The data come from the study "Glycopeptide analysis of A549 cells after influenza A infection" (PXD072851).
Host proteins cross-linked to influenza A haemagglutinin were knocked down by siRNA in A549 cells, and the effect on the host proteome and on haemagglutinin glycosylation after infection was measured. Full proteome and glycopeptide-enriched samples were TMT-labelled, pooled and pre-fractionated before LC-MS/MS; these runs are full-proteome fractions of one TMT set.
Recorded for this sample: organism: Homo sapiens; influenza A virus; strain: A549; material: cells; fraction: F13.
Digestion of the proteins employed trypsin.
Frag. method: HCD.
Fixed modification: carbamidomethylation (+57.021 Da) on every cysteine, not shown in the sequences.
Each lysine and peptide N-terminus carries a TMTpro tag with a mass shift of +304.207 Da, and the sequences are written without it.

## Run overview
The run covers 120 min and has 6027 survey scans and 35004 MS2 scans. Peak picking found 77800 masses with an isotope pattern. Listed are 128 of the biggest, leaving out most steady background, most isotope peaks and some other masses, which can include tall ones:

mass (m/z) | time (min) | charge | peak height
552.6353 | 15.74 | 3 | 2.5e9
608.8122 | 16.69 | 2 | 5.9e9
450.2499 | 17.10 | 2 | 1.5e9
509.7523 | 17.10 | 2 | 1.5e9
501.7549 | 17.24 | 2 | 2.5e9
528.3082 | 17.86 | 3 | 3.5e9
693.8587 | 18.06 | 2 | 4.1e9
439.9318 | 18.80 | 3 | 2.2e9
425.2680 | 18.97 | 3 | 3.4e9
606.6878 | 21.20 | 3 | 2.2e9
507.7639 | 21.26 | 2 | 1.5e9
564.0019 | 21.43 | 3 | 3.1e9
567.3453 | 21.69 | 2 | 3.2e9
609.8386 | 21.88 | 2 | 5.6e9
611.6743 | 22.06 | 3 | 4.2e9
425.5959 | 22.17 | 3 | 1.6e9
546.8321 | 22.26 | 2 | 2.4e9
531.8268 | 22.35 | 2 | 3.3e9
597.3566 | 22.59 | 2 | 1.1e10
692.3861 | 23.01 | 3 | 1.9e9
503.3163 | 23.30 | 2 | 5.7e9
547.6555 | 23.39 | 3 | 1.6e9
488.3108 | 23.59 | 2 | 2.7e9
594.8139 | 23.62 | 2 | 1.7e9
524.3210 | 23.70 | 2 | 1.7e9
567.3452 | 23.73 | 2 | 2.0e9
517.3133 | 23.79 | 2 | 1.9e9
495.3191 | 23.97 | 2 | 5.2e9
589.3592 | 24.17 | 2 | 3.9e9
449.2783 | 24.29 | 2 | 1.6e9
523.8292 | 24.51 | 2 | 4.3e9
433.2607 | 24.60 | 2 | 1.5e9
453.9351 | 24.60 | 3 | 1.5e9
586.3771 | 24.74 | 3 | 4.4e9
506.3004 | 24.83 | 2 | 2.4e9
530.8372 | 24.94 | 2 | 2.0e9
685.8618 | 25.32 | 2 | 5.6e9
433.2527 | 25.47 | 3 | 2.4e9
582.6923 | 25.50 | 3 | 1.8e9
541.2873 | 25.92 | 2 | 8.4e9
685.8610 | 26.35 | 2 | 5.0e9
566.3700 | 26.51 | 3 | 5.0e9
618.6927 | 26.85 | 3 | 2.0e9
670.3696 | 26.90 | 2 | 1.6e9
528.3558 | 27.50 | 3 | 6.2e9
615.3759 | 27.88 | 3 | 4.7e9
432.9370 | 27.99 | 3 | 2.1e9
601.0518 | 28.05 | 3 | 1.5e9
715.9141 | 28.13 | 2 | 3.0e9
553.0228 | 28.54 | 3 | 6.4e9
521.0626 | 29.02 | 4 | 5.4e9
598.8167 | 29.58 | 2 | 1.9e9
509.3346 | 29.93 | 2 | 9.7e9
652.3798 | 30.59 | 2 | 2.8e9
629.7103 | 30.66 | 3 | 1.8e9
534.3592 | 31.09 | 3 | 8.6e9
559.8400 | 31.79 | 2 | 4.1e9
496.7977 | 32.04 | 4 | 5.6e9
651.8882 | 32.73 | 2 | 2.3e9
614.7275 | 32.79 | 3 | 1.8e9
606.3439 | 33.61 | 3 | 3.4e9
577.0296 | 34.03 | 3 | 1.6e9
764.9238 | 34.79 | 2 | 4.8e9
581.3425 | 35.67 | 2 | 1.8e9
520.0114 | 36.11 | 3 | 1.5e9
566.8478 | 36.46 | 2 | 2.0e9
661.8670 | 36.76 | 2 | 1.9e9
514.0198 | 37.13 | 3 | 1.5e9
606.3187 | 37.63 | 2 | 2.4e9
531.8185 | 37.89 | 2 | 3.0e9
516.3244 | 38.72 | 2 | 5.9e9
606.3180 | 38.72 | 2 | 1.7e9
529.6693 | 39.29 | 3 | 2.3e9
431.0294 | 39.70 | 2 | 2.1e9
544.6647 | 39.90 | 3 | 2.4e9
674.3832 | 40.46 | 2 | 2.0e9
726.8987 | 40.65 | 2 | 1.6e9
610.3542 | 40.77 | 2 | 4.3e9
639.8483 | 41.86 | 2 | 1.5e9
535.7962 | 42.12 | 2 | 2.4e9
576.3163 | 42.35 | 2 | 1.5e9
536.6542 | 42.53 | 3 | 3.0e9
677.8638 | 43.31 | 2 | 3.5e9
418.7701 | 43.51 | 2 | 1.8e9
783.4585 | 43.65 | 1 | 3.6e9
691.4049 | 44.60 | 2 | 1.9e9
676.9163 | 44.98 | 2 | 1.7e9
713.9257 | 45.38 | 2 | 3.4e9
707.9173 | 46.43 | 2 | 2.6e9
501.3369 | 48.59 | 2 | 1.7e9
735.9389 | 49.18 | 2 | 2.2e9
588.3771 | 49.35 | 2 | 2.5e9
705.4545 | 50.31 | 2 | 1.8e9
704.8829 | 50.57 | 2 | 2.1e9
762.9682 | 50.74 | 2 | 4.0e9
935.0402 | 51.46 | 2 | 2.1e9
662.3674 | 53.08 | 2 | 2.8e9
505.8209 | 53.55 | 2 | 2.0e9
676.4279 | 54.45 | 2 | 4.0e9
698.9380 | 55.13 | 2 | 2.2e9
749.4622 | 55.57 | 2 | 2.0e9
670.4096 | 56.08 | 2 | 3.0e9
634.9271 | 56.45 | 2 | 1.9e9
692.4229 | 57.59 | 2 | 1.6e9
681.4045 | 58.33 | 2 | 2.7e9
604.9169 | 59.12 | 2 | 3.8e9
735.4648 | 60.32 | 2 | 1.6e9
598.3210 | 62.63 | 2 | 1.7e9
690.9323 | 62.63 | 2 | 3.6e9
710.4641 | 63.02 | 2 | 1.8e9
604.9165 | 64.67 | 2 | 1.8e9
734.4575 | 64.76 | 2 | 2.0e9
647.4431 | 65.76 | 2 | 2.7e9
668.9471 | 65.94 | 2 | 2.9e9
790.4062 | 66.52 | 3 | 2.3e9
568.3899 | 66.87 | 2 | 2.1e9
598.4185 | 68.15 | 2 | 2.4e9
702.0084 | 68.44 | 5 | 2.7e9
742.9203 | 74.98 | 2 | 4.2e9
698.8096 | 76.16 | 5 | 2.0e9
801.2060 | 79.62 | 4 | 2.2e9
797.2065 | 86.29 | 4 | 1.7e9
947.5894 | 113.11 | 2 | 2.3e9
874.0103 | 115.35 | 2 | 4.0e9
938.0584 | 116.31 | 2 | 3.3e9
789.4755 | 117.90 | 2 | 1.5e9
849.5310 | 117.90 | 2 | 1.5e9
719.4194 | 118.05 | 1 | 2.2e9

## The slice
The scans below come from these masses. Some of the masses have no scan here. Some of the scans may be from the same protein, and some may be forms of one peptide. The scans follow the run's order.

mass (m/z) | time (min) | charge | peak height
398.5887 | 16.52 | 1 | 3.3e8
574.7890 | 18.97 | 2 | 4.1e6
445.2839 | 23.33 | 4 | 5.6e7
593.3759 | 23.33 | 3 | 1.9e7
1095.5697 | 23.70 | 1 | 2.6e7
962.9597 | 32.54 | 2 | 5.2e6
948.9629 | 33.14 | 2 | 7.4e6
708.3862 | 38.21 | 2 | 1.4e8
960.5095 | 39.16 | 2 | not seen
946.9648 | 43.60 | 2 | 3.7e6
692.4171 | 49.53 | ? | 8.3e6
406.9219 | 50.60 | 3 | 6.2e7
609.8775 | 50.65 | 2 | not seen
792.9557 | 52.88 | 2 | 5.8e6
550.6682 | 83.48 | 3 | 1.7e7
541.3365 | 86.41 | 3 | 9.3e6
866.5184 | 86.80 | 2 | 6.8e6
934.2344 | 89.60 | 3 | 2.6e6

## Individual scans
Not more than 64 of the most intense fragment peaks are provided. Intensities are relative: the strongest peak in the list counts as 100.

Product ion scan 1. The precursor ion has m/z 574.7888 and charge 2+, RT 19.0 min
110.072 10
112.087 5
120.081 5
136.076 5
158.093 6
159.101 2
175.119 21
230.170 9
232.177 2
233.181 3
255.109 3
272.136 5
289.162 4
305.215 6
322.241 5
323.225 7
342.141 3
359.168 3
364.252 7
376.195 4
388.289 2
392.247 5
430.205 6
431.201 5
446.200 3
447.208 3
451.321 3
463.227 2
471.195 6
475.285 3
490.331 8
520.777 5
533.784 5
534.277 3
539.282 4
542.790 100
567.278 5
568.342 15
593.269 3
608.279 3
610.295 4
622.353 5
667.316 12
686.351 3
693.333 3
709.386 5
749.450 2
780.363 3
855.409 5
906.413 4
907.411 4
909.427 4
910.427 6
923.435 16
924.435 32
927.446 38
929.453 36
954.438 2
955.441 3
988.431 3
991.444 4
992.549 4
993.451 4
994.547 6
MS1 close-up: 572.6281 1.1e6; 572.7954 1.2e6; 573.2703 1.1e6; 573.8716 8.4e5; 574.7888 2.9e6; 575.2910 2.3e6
Matched peaks:
- 175.12: y1
- 289.16: y2
- 376.20: y3
- 463.23: y4
- 610.30: y5
- 392.25: b1
- 539.28: b2
- 686.35: b3
- 158.09: y1-NH3
- 272.14: y2-NH3
- 359.17: y3-NH3
- 446.20: y4-NH3
- 593.27: y5-NH3
- 693.33: y6-CH4SO
- 475.29: b2-CH4SO
- 622.35: b3-CH4SO
- 709.39: b4-CH4SO
- 364.25: a1
- 542.79: parent-CH4SO^2
- 112.09: imm. R-NH3
- 120.08: imm. F
- 305.22: tag ion
Potential peptides:
1) SM[Oxidation]FSSNR (confident)
From: Histone-lysine N-methyltransferase EZH2 (EZH2, Q15910)

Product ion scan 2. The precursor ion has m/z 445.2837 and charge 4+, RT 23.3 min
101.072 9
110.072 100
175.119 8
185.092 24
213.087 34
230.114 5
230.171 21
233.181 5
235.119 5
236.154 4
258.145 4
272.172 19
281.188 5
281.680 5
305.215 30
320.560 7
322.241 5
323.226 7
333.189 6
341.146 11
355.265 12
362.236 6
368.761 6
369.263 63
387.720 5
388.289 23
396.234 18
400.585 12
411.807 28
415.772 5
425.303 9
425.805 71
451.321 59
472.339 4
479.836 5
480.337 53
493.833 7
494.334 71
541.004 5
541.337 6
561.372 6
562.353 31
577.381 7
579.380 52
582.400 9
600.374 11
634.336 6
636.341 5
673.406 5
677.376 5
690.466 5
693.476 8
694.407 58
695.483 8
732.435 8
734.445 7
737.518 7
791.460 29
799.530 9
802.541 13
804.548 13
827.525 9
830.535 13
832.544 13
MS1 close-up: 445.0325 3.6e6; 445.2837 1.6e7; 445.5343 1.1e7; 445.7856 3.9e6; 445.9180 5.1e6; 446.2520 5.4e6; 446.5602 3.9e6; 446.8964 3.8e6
Matched peaks:
- 451.32: y1
- 579.38: y2
- 694.41: y3
- 791.46: y4
- 396.23: y4^2
- 737.52: b1
- 369.26: b1^2
- 425.81: b2^2
- 494.33: b3^2
- 600.37: b5^2
- 400.59: b5^3
- 561.37: y2-H2O
- 562.35: y2-NH3
- 281.68: y2-NH3^2
- 677.38: y3-NH3
- 387.72: y4-NH3^2
- 185.09: internal PD-CO
- 213.09: internal PD
- 235.12: internal HP
- 341.15: internal PDQ
- 101.07: imm. Q
- 110.07: imm. H
- 305.22: tag ion
Potential peptides:
1) KIHPDQK (confident)
From: RNA-binding protein 34 (RBM34, P42696)

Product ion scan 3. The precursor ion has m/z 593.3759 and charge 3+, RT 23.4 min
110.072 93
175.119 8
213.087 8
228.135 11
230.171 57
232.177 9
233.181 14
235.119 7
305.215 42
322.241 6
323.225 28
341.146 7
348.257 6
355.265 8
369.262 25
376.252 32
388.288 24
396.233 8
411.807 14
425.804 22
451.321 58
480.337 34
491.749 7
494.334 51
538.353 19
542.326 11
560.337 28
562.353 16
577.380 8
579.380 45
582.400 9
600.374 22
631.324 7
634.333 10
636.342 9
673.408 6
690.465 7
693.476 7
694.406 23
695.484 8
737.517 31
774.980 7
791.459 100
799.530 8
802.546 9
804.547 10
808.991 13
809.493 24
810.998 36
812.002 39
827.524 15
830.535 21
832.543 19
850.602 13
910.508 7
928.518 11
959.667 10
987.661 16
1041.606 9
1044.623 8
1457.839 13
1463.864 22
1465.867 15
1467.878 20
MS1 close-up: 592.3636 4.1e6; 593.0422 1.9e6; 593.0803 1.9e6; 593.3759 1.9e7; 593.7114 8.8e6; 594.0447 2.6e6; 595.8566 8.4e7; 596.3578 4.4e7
The same neutral mass as scan 2, at another charge and at about the same time. The peaks in common include scan 2's b2^2, b3^2, b5^2, y1, y2, y3, y4 and y4^2.
Matched peaks:
- 451.32: y1
- 579.38: y2
- 694.41: y3
- 791.46: y4
- 396.23: y4^2
- 928.52: y5
- 1041.61: y6
- 737.52: b1
- 369.26: b1^2
- 850.60: b2
- 425.80: b2^2
- 987.66: b3
- 494.33: b3^2
- 600.37: b5^2
- 562.35: y2-NH3
- 910.51: y5-H2O
- 959.67: a3
- 213.09: internal PD
- 235.12: internal HP
- 341.15: internal PDQ
- 110.07: imm. H
- 305.22: tag ion
Potential peptides:
1) KIHPDQK (confident)
From: RNA-binding protein 34 (RBM34, P42696)

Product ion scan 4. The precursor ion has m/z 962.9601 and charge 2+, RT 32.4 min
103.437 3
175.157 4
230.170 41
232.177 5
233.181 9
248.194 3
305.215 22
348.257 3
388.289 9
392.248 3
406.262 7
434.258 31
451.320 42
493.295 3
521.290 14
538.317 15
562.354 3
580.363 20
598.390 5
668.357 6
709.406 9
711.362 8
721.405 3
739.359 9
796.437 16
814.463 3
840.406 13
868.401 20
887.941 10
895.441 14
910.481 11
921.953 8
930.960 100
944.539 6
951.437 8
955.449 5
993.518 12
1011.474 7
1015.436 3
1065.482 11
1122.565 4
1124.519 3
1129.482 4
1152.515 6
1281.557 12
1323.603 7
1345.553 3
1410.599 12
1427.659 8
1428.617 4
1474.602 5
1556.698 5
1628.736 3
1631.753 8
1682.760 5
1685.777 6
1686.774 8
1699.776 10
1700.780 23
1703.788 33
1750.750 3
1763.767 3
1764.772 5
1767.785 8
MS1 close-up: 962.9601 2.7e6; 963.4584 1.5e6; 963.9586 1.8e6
Matched peaks:
- 451.32: y1
- 580.36: y2
- 709.41: y3
- 796.44: y4
- 910.48: y5
- 434.26: b1
- 521.29: b2
- 739.36: b3
- 868.40: b4
- 1015.44: b5
- 1129.48: b6
- 1345.55: b8
- 1474.60: b9
- 562.35: y2-H2O
- 993.52: y6-CH4SO
- 1122.57: y7-CH4SO
- 1427.66: y9-CH4SO
- 951.44: b5-CH4SO
- 1065.48: b6-CH4SO
- 1152.52: b7-CH4SO
- 1281.56: b8-CH4SO
- 1410.60: b9-CH4SO
- 406.26: a1
- 493.30: a2
- 711.36: a3
- 840.41: a4
- 930.96: parent-CH4SO^2
- 305.22: tag ion
Potential peptides:
1) ESW[Dioxidation]EM[Oxidation]NSEEK (fairly confident)
From: Peptidyl-prolyl cis-trans isomerase FKBP4 (FKBP4, Q02790)

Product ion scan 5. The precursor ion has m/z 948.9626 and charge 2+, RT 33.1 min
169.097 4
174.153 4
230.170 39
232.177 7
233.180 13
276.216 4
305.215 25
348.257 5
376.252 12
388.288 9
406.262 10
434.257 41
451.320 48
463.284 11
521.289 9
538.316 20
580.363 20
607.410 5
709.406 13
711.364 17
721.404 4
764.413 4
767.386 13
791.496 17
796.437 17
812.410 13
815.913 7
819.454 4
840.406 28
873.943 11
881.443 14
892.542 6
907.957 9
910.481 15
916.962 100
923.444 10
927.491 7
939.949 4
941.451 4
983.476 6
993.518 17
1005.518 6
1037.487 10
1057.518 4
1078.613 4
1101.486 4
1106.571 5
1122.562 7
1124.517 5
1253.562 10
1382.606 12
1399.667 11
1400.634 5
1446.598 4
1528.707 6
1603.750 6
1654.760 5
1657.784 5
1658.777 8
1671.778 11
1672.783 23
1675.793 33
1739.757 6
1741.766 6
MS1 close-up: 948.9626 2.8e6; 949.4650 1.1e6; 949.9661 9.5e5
Compared with scan 4, this peptide measures about 28.00 Da lighter. Recurring here: that scan's b1, b2, y1, y2, y3, y4 and y5. Shifted by that mass: that scan's b3 to 711.36, b4 to 840.41, b6 to 1101.49, b9 to 1446.60.
Matched peaks:
- 451.32: y1
- 580.36: y2
- 709.41: y3
- 796.44: y4
- 910.48: y5
- 1057.52: y6
- 434.26: b1
- 521.29: b2
- 711.36: b3
- 840.41: b4
- 1101.49: b6
- 1446.60: b9
- 993.52: y6-CH4SO
- 1122.56: y7-CH4SO
- 1399.67: y9-CH4SO
- 923.44: b5-CH4SO
- 1037.49: b6-CH4SO
- 1124.52: b7-CH4SO
- 1253.56: b8-CH4SO
- 1382.61: b9-CH4SO
- 406.26: a1
- 812.41: a4
- 916.96: parent-CH4SO^2
- 939.95: parent-H2O^2
- 305.22: tag ion
Potential peptides:
1) ESW[Trp->Kynurenin]EM[Oxidation]NSEEK (fairly confident)
From: Peptidyl-prolyl cis-trans isomerase FKBP4 (FKBP4, Q02790)

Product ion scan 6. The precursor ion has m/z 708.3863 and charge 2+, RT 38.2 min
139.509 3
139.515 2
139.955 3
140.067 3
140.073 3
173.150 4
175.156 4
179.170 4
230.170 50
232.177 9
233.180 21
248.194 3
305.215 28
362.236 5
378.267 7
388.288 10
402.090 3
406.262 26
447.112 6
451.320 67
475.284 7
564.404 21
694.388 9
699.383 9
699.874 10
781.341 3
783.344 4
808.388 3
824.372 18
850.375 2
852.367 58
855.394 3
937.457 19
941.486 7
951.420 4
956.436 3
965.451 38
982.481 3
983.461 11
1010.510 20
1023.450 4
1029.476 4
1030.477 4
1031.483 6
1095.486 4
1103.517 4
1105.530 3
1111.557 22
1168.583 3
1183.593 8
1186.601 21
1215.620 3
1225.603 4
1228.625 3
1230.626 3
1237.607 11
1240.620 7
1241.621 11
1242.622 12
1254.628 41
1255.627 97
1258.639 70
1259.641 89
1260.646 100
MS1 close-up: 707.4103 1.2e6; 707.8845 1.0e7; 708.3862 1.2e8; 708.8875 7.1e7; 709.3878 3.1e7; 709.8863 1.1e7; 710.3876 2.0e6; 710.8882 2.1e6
Matched peaks: no ion series assigned
Potential peptides: no reliable match

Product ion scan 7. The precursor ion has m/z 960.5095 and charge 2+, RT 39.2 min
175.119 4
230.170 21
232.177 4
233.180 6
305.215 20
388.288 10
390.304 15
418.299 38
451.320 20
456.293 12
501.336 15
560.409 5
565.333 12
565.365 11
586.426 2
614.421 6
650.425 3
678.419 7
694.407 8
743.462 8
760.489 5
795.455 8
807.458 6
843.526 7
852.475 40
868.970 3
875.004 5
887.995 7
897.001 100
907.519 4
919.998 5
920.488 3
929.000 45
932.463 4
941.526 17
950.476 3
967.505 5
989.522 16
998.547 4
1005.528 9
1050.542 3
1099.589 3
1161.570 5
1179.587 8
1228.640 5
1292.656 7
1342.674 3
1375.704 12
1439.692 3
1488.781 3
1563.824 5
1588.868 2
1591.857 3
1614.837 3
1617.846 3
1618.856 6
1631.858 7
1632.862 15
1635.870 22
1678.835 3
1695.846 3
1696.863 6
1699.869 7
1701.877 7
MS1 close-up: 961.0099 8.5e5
Matched peaks: no ion series assigned
Potential peptides: none found

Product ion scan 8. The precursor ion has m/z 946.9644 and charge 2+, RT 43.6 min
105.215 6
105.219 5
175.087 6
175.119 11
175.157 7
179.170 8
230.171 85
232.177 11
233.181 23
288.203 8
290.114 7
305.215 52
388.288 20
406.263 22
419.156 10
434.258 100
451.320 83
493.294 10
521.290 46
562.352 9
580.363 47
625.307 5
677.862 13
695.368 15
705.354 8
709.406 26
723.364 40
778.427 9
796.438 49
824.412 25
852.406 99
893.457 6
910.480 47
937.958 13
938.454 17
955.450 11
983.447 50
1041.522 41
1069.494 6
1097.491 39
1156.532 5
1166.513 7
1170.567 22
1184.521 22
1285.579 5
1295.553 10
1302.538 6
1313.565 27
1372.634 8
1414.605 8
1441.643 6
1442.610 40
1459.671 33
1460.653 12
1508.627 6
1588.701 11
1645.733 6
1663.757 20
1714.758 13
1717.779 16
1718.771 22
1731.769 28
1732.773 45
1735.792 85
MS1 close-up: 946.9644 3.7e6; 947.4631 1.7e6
Against scan 5, this peptide measures about 4.00 Da lighter. Shared peaks include that scan's b1, b2, y1, y2, y3, y4 and y5. Moved by the same mass: that scan's b6 to 1097.49, b9 to 1442.61.
Matched peaks:
- 451.32: y1
- 580.36: y2
- 709.41: y3
- 796.44: y4
- 910.48: y5
- 1041.52: y6
- 1170.57: y7
- 1372.63: y8
- 1459.67: y9
- 434.26: b1
- 521.29: b2
- 723.36: b3
- 852.41: b4
- 983.45: b5
- 1097.49: b6
- 1184.52: b7
- 1313.57: b8
- 1442.61: b9
- 562.35: y2-H2O
- 778.43: y4-H2O
- 893.46: y5-NH3
- 705.35: b3-H2O
- 1166.51: b7-H2O
- 1295.55: b8-H2O
- 406.26: a1
- 493.29: a2
- 695.37: a3
- 824.41: a4
- 955.45: a5
- 1069.49: a6
- 1156.53: a7
- 1285.58: a8
- 1414.61: a9
- 937.96: parent-H2O^2
- 938.45: parent-NH3^2
- 290.11: internal SW[Oxidation]
- 419.16: internal SW[Oxidation]E
- 305.22: tag ion
Potential peptides:
1) ESW[Oxidation]EMNSEEK (confident)
From: Peptidyl-prolyl cis-trans isomerase FKBP4 (FKBP4, Q02790)

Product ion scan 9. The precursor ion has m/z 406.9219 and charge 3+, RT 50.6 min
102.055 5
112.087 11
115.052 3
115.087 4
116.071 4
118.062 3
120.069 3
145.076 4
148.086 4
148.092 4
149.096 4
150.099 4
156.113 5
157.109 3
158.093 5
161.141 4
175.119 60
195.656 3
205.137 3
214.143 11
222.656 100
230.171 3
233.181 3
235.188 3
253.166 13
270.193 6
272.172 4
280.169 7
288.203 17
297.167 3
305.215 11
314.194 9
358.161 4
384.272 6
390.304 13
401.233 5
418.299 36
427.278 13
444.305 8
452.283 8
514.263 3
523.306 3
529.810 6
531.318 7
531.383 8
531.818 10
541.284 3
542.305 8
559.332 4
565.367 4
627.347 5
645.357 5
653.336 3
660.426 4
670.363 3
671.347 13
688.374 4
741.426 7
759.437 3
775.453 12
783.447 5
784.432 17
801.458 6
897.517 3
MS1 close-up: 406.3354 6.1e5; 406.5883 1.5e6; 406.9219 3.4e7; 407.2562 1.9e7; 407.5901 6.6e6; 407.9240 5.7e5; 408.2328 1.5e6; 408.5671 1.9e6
Matched peaks:
- 175.12: y1
- 444.31: y3
- 222.66: y3^2
- 559.33: y4
- 280.17: y4^2
- 688.37: y5
- 801.46: y6
- 401.23: y6^2
- 418.30: b1
- 531.38: b2
- 660.43: b3
- 775.45: b4
- 157.11: y1-H2O
- 158.09: y1-NH3
- 314.19: y2-NH3
- 427.28: y3-NH3
- 214.14: y3-NH3^2
- 542.31: y4-NH3
- 670.36: y5-H2O
- 671.35: y5-NH3
- 783.45: y6-H2O
- 784.43: y6-NH3
- 390.30: a1
- 270.19: internal LR
- 358.16: internal IED
- 514.26: internal EDLR
- 102.06: imm. E
- 112.09: imm. R-NH3
- 305.22: tag ion
Potential peptides:
1) IIEDLRR (tentative)
2) LLEDLRR (tentative)
Mass alone cannot separate the I and L versions.
From: ATP-binding cassette sub-family C member 11 (ABCC11, Q96J66) (or a close relative)

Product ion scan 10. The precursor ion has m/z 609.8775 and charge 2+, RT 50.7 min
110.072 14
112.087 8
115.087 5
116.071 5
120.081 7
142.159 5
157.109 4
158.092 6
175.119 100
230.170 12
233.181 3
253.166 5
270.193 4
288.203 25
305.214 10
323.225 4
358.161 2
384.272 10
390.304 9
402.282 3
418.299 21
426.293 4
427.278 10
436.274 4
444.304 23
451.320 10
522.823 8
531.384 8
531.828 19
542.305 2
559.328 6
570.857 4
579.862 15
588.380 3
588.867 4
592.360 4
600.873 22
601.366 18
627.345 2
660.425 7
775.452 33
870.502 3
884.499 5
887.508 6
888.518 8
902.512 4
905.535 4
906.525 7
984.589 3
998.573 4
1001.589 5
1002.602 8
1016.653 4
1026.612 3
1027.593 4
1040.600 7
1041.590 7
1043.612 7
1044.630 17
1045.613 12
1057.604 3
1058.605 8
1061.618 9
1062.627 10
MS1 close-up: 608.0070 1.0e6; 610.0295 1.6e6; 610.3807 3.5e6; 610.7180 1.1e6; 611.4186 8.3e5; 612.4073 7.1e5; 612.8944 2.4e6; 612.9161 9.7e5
Matched peaks:
- 175.12: y1
- 444.30: y3
- 559.33: y4
- 418.30: b1
- 531.38: b2
- 660.43: b3
- 775.45: b4
- 1044.63: b6
- 522.82: b6^2
- 157.11: y1-H2O
- 158.09: y1-NH3
- 426.29: y3-H2O
- 427.28: y3-NH3
- 542.31: y4-NH3
- 390.30: a1
- 600.87: parent-H2O^2
- 601.37: parent-NH3^2
- 270.19: internal LR
- 358.16: internal IED
- 112.09: imm. R-NH3
- 305.21: tag ion
Potential peptides:
1) IIEDLRR (tentative)
2) LLEDLRR (tentative)
3) LELDRLR (doubtful)
From: ATP-binding cassette sub-family C member 11 (ABCC11, Q96J66) (or a close relative), if the peptide is right

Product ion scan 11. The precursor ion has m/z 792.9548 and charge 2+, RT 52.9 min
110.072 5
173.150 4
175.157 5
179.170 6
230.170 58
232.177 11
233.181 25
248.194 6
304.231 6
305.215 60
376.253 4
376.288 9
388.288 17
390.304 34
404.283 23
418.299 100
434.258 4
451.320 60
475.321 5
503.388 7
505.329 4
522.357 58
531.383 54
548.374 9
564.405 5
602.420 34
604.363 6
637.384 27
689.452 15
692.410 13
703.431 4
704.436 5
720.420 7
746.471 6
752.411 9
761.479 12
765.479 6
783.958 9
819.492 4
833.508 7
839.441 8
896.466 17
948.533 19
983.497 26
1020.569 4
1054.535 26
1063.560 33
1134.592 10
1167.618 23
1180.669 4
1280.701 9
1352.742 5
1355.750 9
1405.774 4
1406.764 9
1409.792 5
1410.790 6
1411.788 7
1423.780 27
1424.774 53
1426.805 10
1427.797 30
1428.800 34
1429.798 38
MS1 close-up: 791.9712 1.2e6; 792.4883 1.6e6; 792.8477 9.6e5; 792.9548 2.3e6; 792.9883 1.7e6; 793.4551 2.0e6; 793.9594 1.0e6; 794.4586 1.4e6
Matched peaks:
- 451.32: y1
- 522.36: y2
- 637.38: y3
- 752.41: y4
- 839.44: y5
- 896.47: y6
- 983.50: y7
- 1054.54: y8
- 1167.62: y9
- 418.30: b1
- 531.38: b2
- 602.42: b3
- 689.45: b4
- 746.47: b5
- 833.51: b6
- 948.53: b7
- 1063.56: b8
- 1134.59: b9
- 505.33: y2-NH3
- 390.30: a1
- 503.39: a2
- 783.96: parent-H2O^2
- 305.22: tag ion
Potential peptides:
1) LLASGSDDAK (fairly confident)
From: E3 ubiquitin-protein ligase COP1 (COP1, Q8NHY2)
Further peaks fit a co-eluting peptide: VTSQVSNLK (2+), giving y2 564.41, b4 720.42, y4 765.48, b5 819.49, b7 1020.57

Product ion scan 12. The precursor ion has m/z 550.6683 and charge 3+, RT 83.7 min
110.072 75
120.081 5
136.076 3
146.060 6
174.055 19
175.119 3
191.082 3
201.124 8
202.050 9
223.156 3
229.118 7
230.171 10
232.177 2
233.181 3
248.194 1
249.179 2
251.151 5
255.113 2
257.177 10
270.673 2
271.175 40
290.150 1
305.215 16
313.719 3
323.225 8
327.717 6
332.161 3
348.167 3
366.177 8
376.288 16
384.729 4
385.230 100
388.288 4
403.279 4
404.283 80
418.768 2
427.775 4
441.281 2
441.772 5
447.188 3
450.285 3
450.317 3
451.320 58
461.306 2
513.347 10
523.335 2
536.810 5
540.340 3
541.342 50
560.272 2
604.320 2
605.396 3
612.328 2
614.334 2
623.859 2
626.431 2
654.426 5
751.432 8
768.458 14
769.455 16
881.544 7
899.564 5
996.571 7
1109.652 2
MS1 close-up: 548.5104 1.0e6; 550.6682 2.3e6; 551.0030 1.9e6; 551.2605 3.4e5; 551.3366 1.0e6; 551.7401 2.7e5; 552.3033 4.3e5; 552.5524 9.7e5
Matched peaks:
- 451.32: y1
- 768.46: y3
- 384.73: y3^2
- 881.54: y4
- 996.57: y5
- 1109.65: y6
- 623.86: y7^2
- 404.28: b1
- 541.34: b2
- 271.18: b2^2
- 654.43: b3
- 327.72: b3^2
- 769.46: b4
- 385.23: b4^2
- 441.77: b5^2
- 523.34: b2-H2O
- 376.29: a1
- 513.35: a2
- 626.43: a3
- 201.12: internal LD-CO
- 223.16: internal HL-CO
- 229.12: internal LD
- 251.15: internal HL
- 332.16: internal LW[Dioxidation]
- 366.18: internal HLD
- 447.19: internal DLW[Dioxidation]
- 560.27: internal LDLW[Dioxidation]
- 110.07: imm. H
- 305.22: tag ion
Potential peptides:
1) VHLDLW[Dioxidation]VK (fairly confident)
From: Nucleolar transcription factor 1 (UBTF, P17480)

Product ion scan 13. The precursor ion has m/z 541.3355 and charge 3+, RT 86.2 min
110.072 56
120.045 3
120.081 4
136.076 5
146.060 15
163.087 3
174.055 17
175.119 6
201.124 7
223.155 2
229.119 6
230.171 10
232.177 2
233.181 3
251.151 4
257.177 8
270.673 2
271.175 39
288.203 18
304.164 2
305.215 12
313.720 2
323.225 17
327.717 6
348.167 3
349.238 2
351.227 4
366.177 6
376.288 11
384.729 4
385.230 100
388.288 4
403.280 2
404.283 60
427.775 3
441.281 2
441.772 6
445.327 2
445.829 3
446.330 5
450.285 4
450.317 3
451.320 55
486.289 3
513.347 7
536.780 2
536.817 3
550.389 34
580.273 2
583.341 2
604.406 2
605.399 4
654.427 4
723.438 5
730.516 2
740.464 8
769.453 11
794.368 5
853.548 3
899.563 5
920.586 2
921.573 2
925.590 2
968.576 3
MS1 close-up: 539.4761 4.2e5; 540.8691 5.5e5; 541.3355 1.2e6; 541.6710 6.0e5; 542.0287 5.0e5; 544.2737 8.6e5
Against scan 12, this peptide measures about 28.00 Da lighter. Recurring here: that scan's b1, b2^2, b3, b3^2, b4, b4^2, b5^2 and y1. Moved by the same mass: scan 12's y3 to 740.46, y4 to 853.55, y5 to 968.58.
Matched peaks:
- 451.32: y1
- 550.39: y2
- 740.46: y3
- 853.55: y4
- 968.58: y5
- 404.28: b1
- 271.18: b2^2
- 654.43: b3
- 327.72: b3^2
- 769.45: b4
- 385.23: b4^2
- 441.77: b5^2
- 723.44: y3-NH3
- 376.29: a1
- 513.35: a2
- 201.12: internal LD-CO
- 223.16: internal HL-CO
- 229.12: internal LD
- 251.15: internal HL
- 304.16: internal LW[Trp->Kynurenin]
- 366.18: internal HLD
- 110.07: imm. H
- 305.22: tag ion
Potential peptides:
1) VHLDLW[Trp->Kynurenin]VK (fairly confident)
From: Nucleolar transcription factor 1 (UBTF, P17480)

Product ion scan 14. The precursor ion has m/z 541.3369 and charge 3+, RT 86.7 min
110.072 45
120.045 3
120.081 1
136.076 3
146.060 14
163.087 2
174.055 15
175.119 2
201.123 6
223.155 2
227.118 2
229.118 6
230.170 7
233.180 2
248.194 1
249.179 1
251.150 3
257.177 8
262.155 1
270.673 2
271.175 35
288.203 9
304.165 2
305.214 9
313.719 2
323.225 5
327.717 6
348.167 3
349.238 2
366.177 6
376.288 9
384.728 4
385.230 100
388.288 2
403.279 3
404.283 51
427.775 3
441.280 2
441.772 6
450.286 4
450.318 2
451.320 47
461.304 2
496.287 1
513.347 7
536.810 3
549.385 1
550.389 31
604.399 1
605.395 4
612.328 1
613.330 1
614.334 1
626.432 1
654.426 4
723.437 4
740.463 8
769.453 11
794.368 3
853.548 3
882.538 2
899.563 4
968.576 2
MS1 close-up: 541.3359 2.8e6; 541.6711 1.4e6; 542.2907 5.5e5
The same precursor as scan 13. Shared peaks include scan 13's b4, b4^2, b5^2, y1, y2, y3, y4 and y5.
Matched peaks:
- 451.32: y1
- 550.39: y2
- 740.46: y3
- 853.55: y4
- 968.58: y5
- 404.28: b1
- 271.18: b2^2
- 654.43: b3
- 327.72: b3^2
- 769.45: b4
- 385.23: b4^2
- 882.54: b5
- 441.77: b5^2
- 536.81: b6^2
- 723.44: y3-NH3
- 376.29: a1
- 513.35: a2
- 626.43: a3
- 201.12: internal LD-CO
- 223.16: internal HL-CO
- 229.12: internal LD
- 251.15: internal HL
- 304.17: internal LW[Trp->Kynurenin]
- 366.18: internal HLD
- 110.07: imm. H
- 305.21: tag ion
Potential peptides:
1) VHLDLW[Trp->Kynurenin]VK (fairly confident)
From: Nucleolar transcription factor 1 (UBTF, P17480)

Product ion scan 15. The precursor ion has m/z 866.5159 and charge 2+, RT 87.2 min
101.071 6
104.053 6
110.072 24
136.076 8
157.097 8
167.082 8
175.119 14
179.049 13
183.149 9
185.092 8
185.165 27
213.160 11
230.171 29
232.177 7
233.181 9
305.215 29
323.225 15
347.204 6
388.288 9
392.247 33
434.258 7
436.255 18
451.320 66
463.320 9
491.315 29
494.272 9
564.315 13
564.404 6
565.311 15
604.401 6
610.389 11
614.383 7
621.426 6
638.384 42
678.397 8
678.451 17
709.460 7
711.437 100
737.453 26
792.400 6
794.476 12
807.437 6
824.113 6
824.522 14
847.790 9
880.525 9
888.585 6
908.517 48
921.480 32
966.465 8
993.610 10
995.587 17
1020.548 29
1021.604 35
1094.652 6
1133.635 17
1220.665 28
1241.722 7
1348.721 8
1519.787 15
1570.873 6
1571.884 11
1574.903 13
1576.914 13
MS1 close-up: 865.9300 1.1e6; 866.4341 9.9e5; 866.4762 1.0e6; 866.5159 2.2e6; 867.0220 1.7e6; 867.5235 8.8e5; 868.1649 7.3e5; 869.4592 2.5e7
Matched peaks:
- 451.32: y1
- 614.38: y2
- 711.44: y3
- 824.52: y4
- 995.59: y6
- 1094.65: y7
- 1241.72: y8
- 392.25: b1
- 491.32: b2
- 638.38: b3
- 737.45: b4
- 794.48: b5
- 908.52: b6
- 1021.60: b7
- 463.32: a2
- 610.39: a3
- 709.46: a4
- 880.53: a6
- 993.61: a7
- 157.10: internal VG
- 136.08: imm. Y
- 305.22: tag ion
Potential peptides:
1) SVFVGNLPYK (confident)
From: RNA-binding protein 34 (RBM34, P42696)

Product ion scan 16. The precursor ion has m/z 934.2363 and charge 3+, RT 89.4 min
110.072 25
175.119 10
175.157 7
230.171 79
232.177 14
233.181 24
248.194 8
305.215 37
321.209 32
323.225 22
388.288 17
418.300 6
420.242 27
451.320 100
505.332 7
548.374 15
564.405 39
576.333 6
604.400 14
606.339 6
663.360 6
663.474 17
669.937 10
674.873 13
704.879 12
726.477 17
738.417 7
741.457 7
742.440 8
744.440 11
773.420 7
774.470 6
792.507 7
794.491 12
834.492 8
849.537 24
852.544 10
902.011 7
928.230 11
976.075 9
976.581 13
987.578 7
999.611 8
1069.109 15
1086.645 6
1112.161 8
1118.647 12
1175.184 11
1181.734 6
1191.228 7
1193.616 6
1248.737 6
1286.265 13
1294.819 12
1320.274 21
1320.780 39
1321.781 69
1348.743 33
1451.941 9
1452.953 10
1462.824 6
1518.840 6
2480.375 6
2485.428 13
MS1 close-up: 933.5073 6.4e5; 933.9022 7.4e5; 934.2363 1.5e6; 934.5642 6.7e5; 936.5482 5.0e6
Matched peaks:
- 451.32: y1
- 564.41: y2
- 663.47: y3
- 849.54: y5
- 669.94: y7^2
- 1451.94: y8
- 726.48: y8^2
- 420.24: b1
- 852.54: b2
- 999.61: b3
- 1086.65: b4
- 1348.74: b6
- 674.87: b6^2
- 1518.84: b8
- 976.08: b9^2
- 1069.11: b11^2
- 1118.65: b12^2
- 1175.18: b13^2
- 928.23: parent-NH3^3
- 305.22: tag ion
- 976.58: b9^2 iso1
- 1452.95: y8 iso1
Potential peptides:
1) DKFSFDLGKGEVIK isolated at M+1 (confident)
From: Peptidyl-prolyl cis-trans isomerase FKBP4 (FKBP4, Q02790)

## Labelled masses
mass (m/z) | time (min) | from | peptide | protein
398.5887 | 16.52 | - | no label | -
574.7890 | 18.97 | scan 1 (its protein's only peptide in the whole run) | SM[Oxidation]FSSNR | EZH2 (rests on one peptide)
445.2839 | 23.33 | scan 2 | KIHPDQK | RBM34
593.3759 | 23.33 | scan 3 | KIHPDQK | RBM34
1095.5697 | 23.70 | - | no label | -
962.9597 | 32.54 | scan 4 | ESW[Dioxidation]EM[Oxidation]NSEEK | FKBP4
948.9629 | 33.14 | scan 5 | ESW[Trp->Kynurenin]EM[Oxidation]NSEEK | FKBP4
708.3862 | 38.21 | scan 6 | no label | -
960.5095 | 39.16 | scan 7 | no label | -
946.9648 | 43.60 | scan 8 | ESW[Oxidation]EMNSEEK | FKBP4
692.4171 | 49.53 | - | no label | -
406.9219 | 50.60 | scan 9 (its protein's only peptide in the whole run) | IIEDLRR (I or L uncertain) | ABCC11 (or a close relative) (rests on one peptide)
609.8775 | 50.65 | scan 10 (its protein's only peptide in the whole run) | IIEDLRR (only a guess) | ABCC11 (or a close relative), if the peptide is right (rests on one peptide)
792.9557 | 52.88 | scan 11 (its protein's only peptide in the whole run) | LLASGSDDAK | COP1 (rests on one peptide)
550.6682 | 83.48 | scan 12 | VHLDLW[Dioxidation]VK | UBTF
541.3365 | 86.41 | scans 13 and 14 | VHLDLW[Trp->Kynurenin]VK | UBTF
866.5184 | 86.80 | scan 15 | SVFVGNLPYK | RBM34
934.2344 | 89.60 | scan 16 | DKFSFDLGKGEVIK isolated at M+1 | FKBP4

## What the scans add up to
- Scans 2, 3 and 15: 2 peptides of RNA-binding protein 34 (RBM34, P42696). These scans cover residues 236-242 and 288-297 of its 430 residues.
- Scans 4, 5, 8 and 16: 2 peptides of Peptidyl-prolyl cis-trans isomerase FKBP4 (FKBP4, Q02790). These scans cover residues 75-88 and 257-266 of its 459 residues.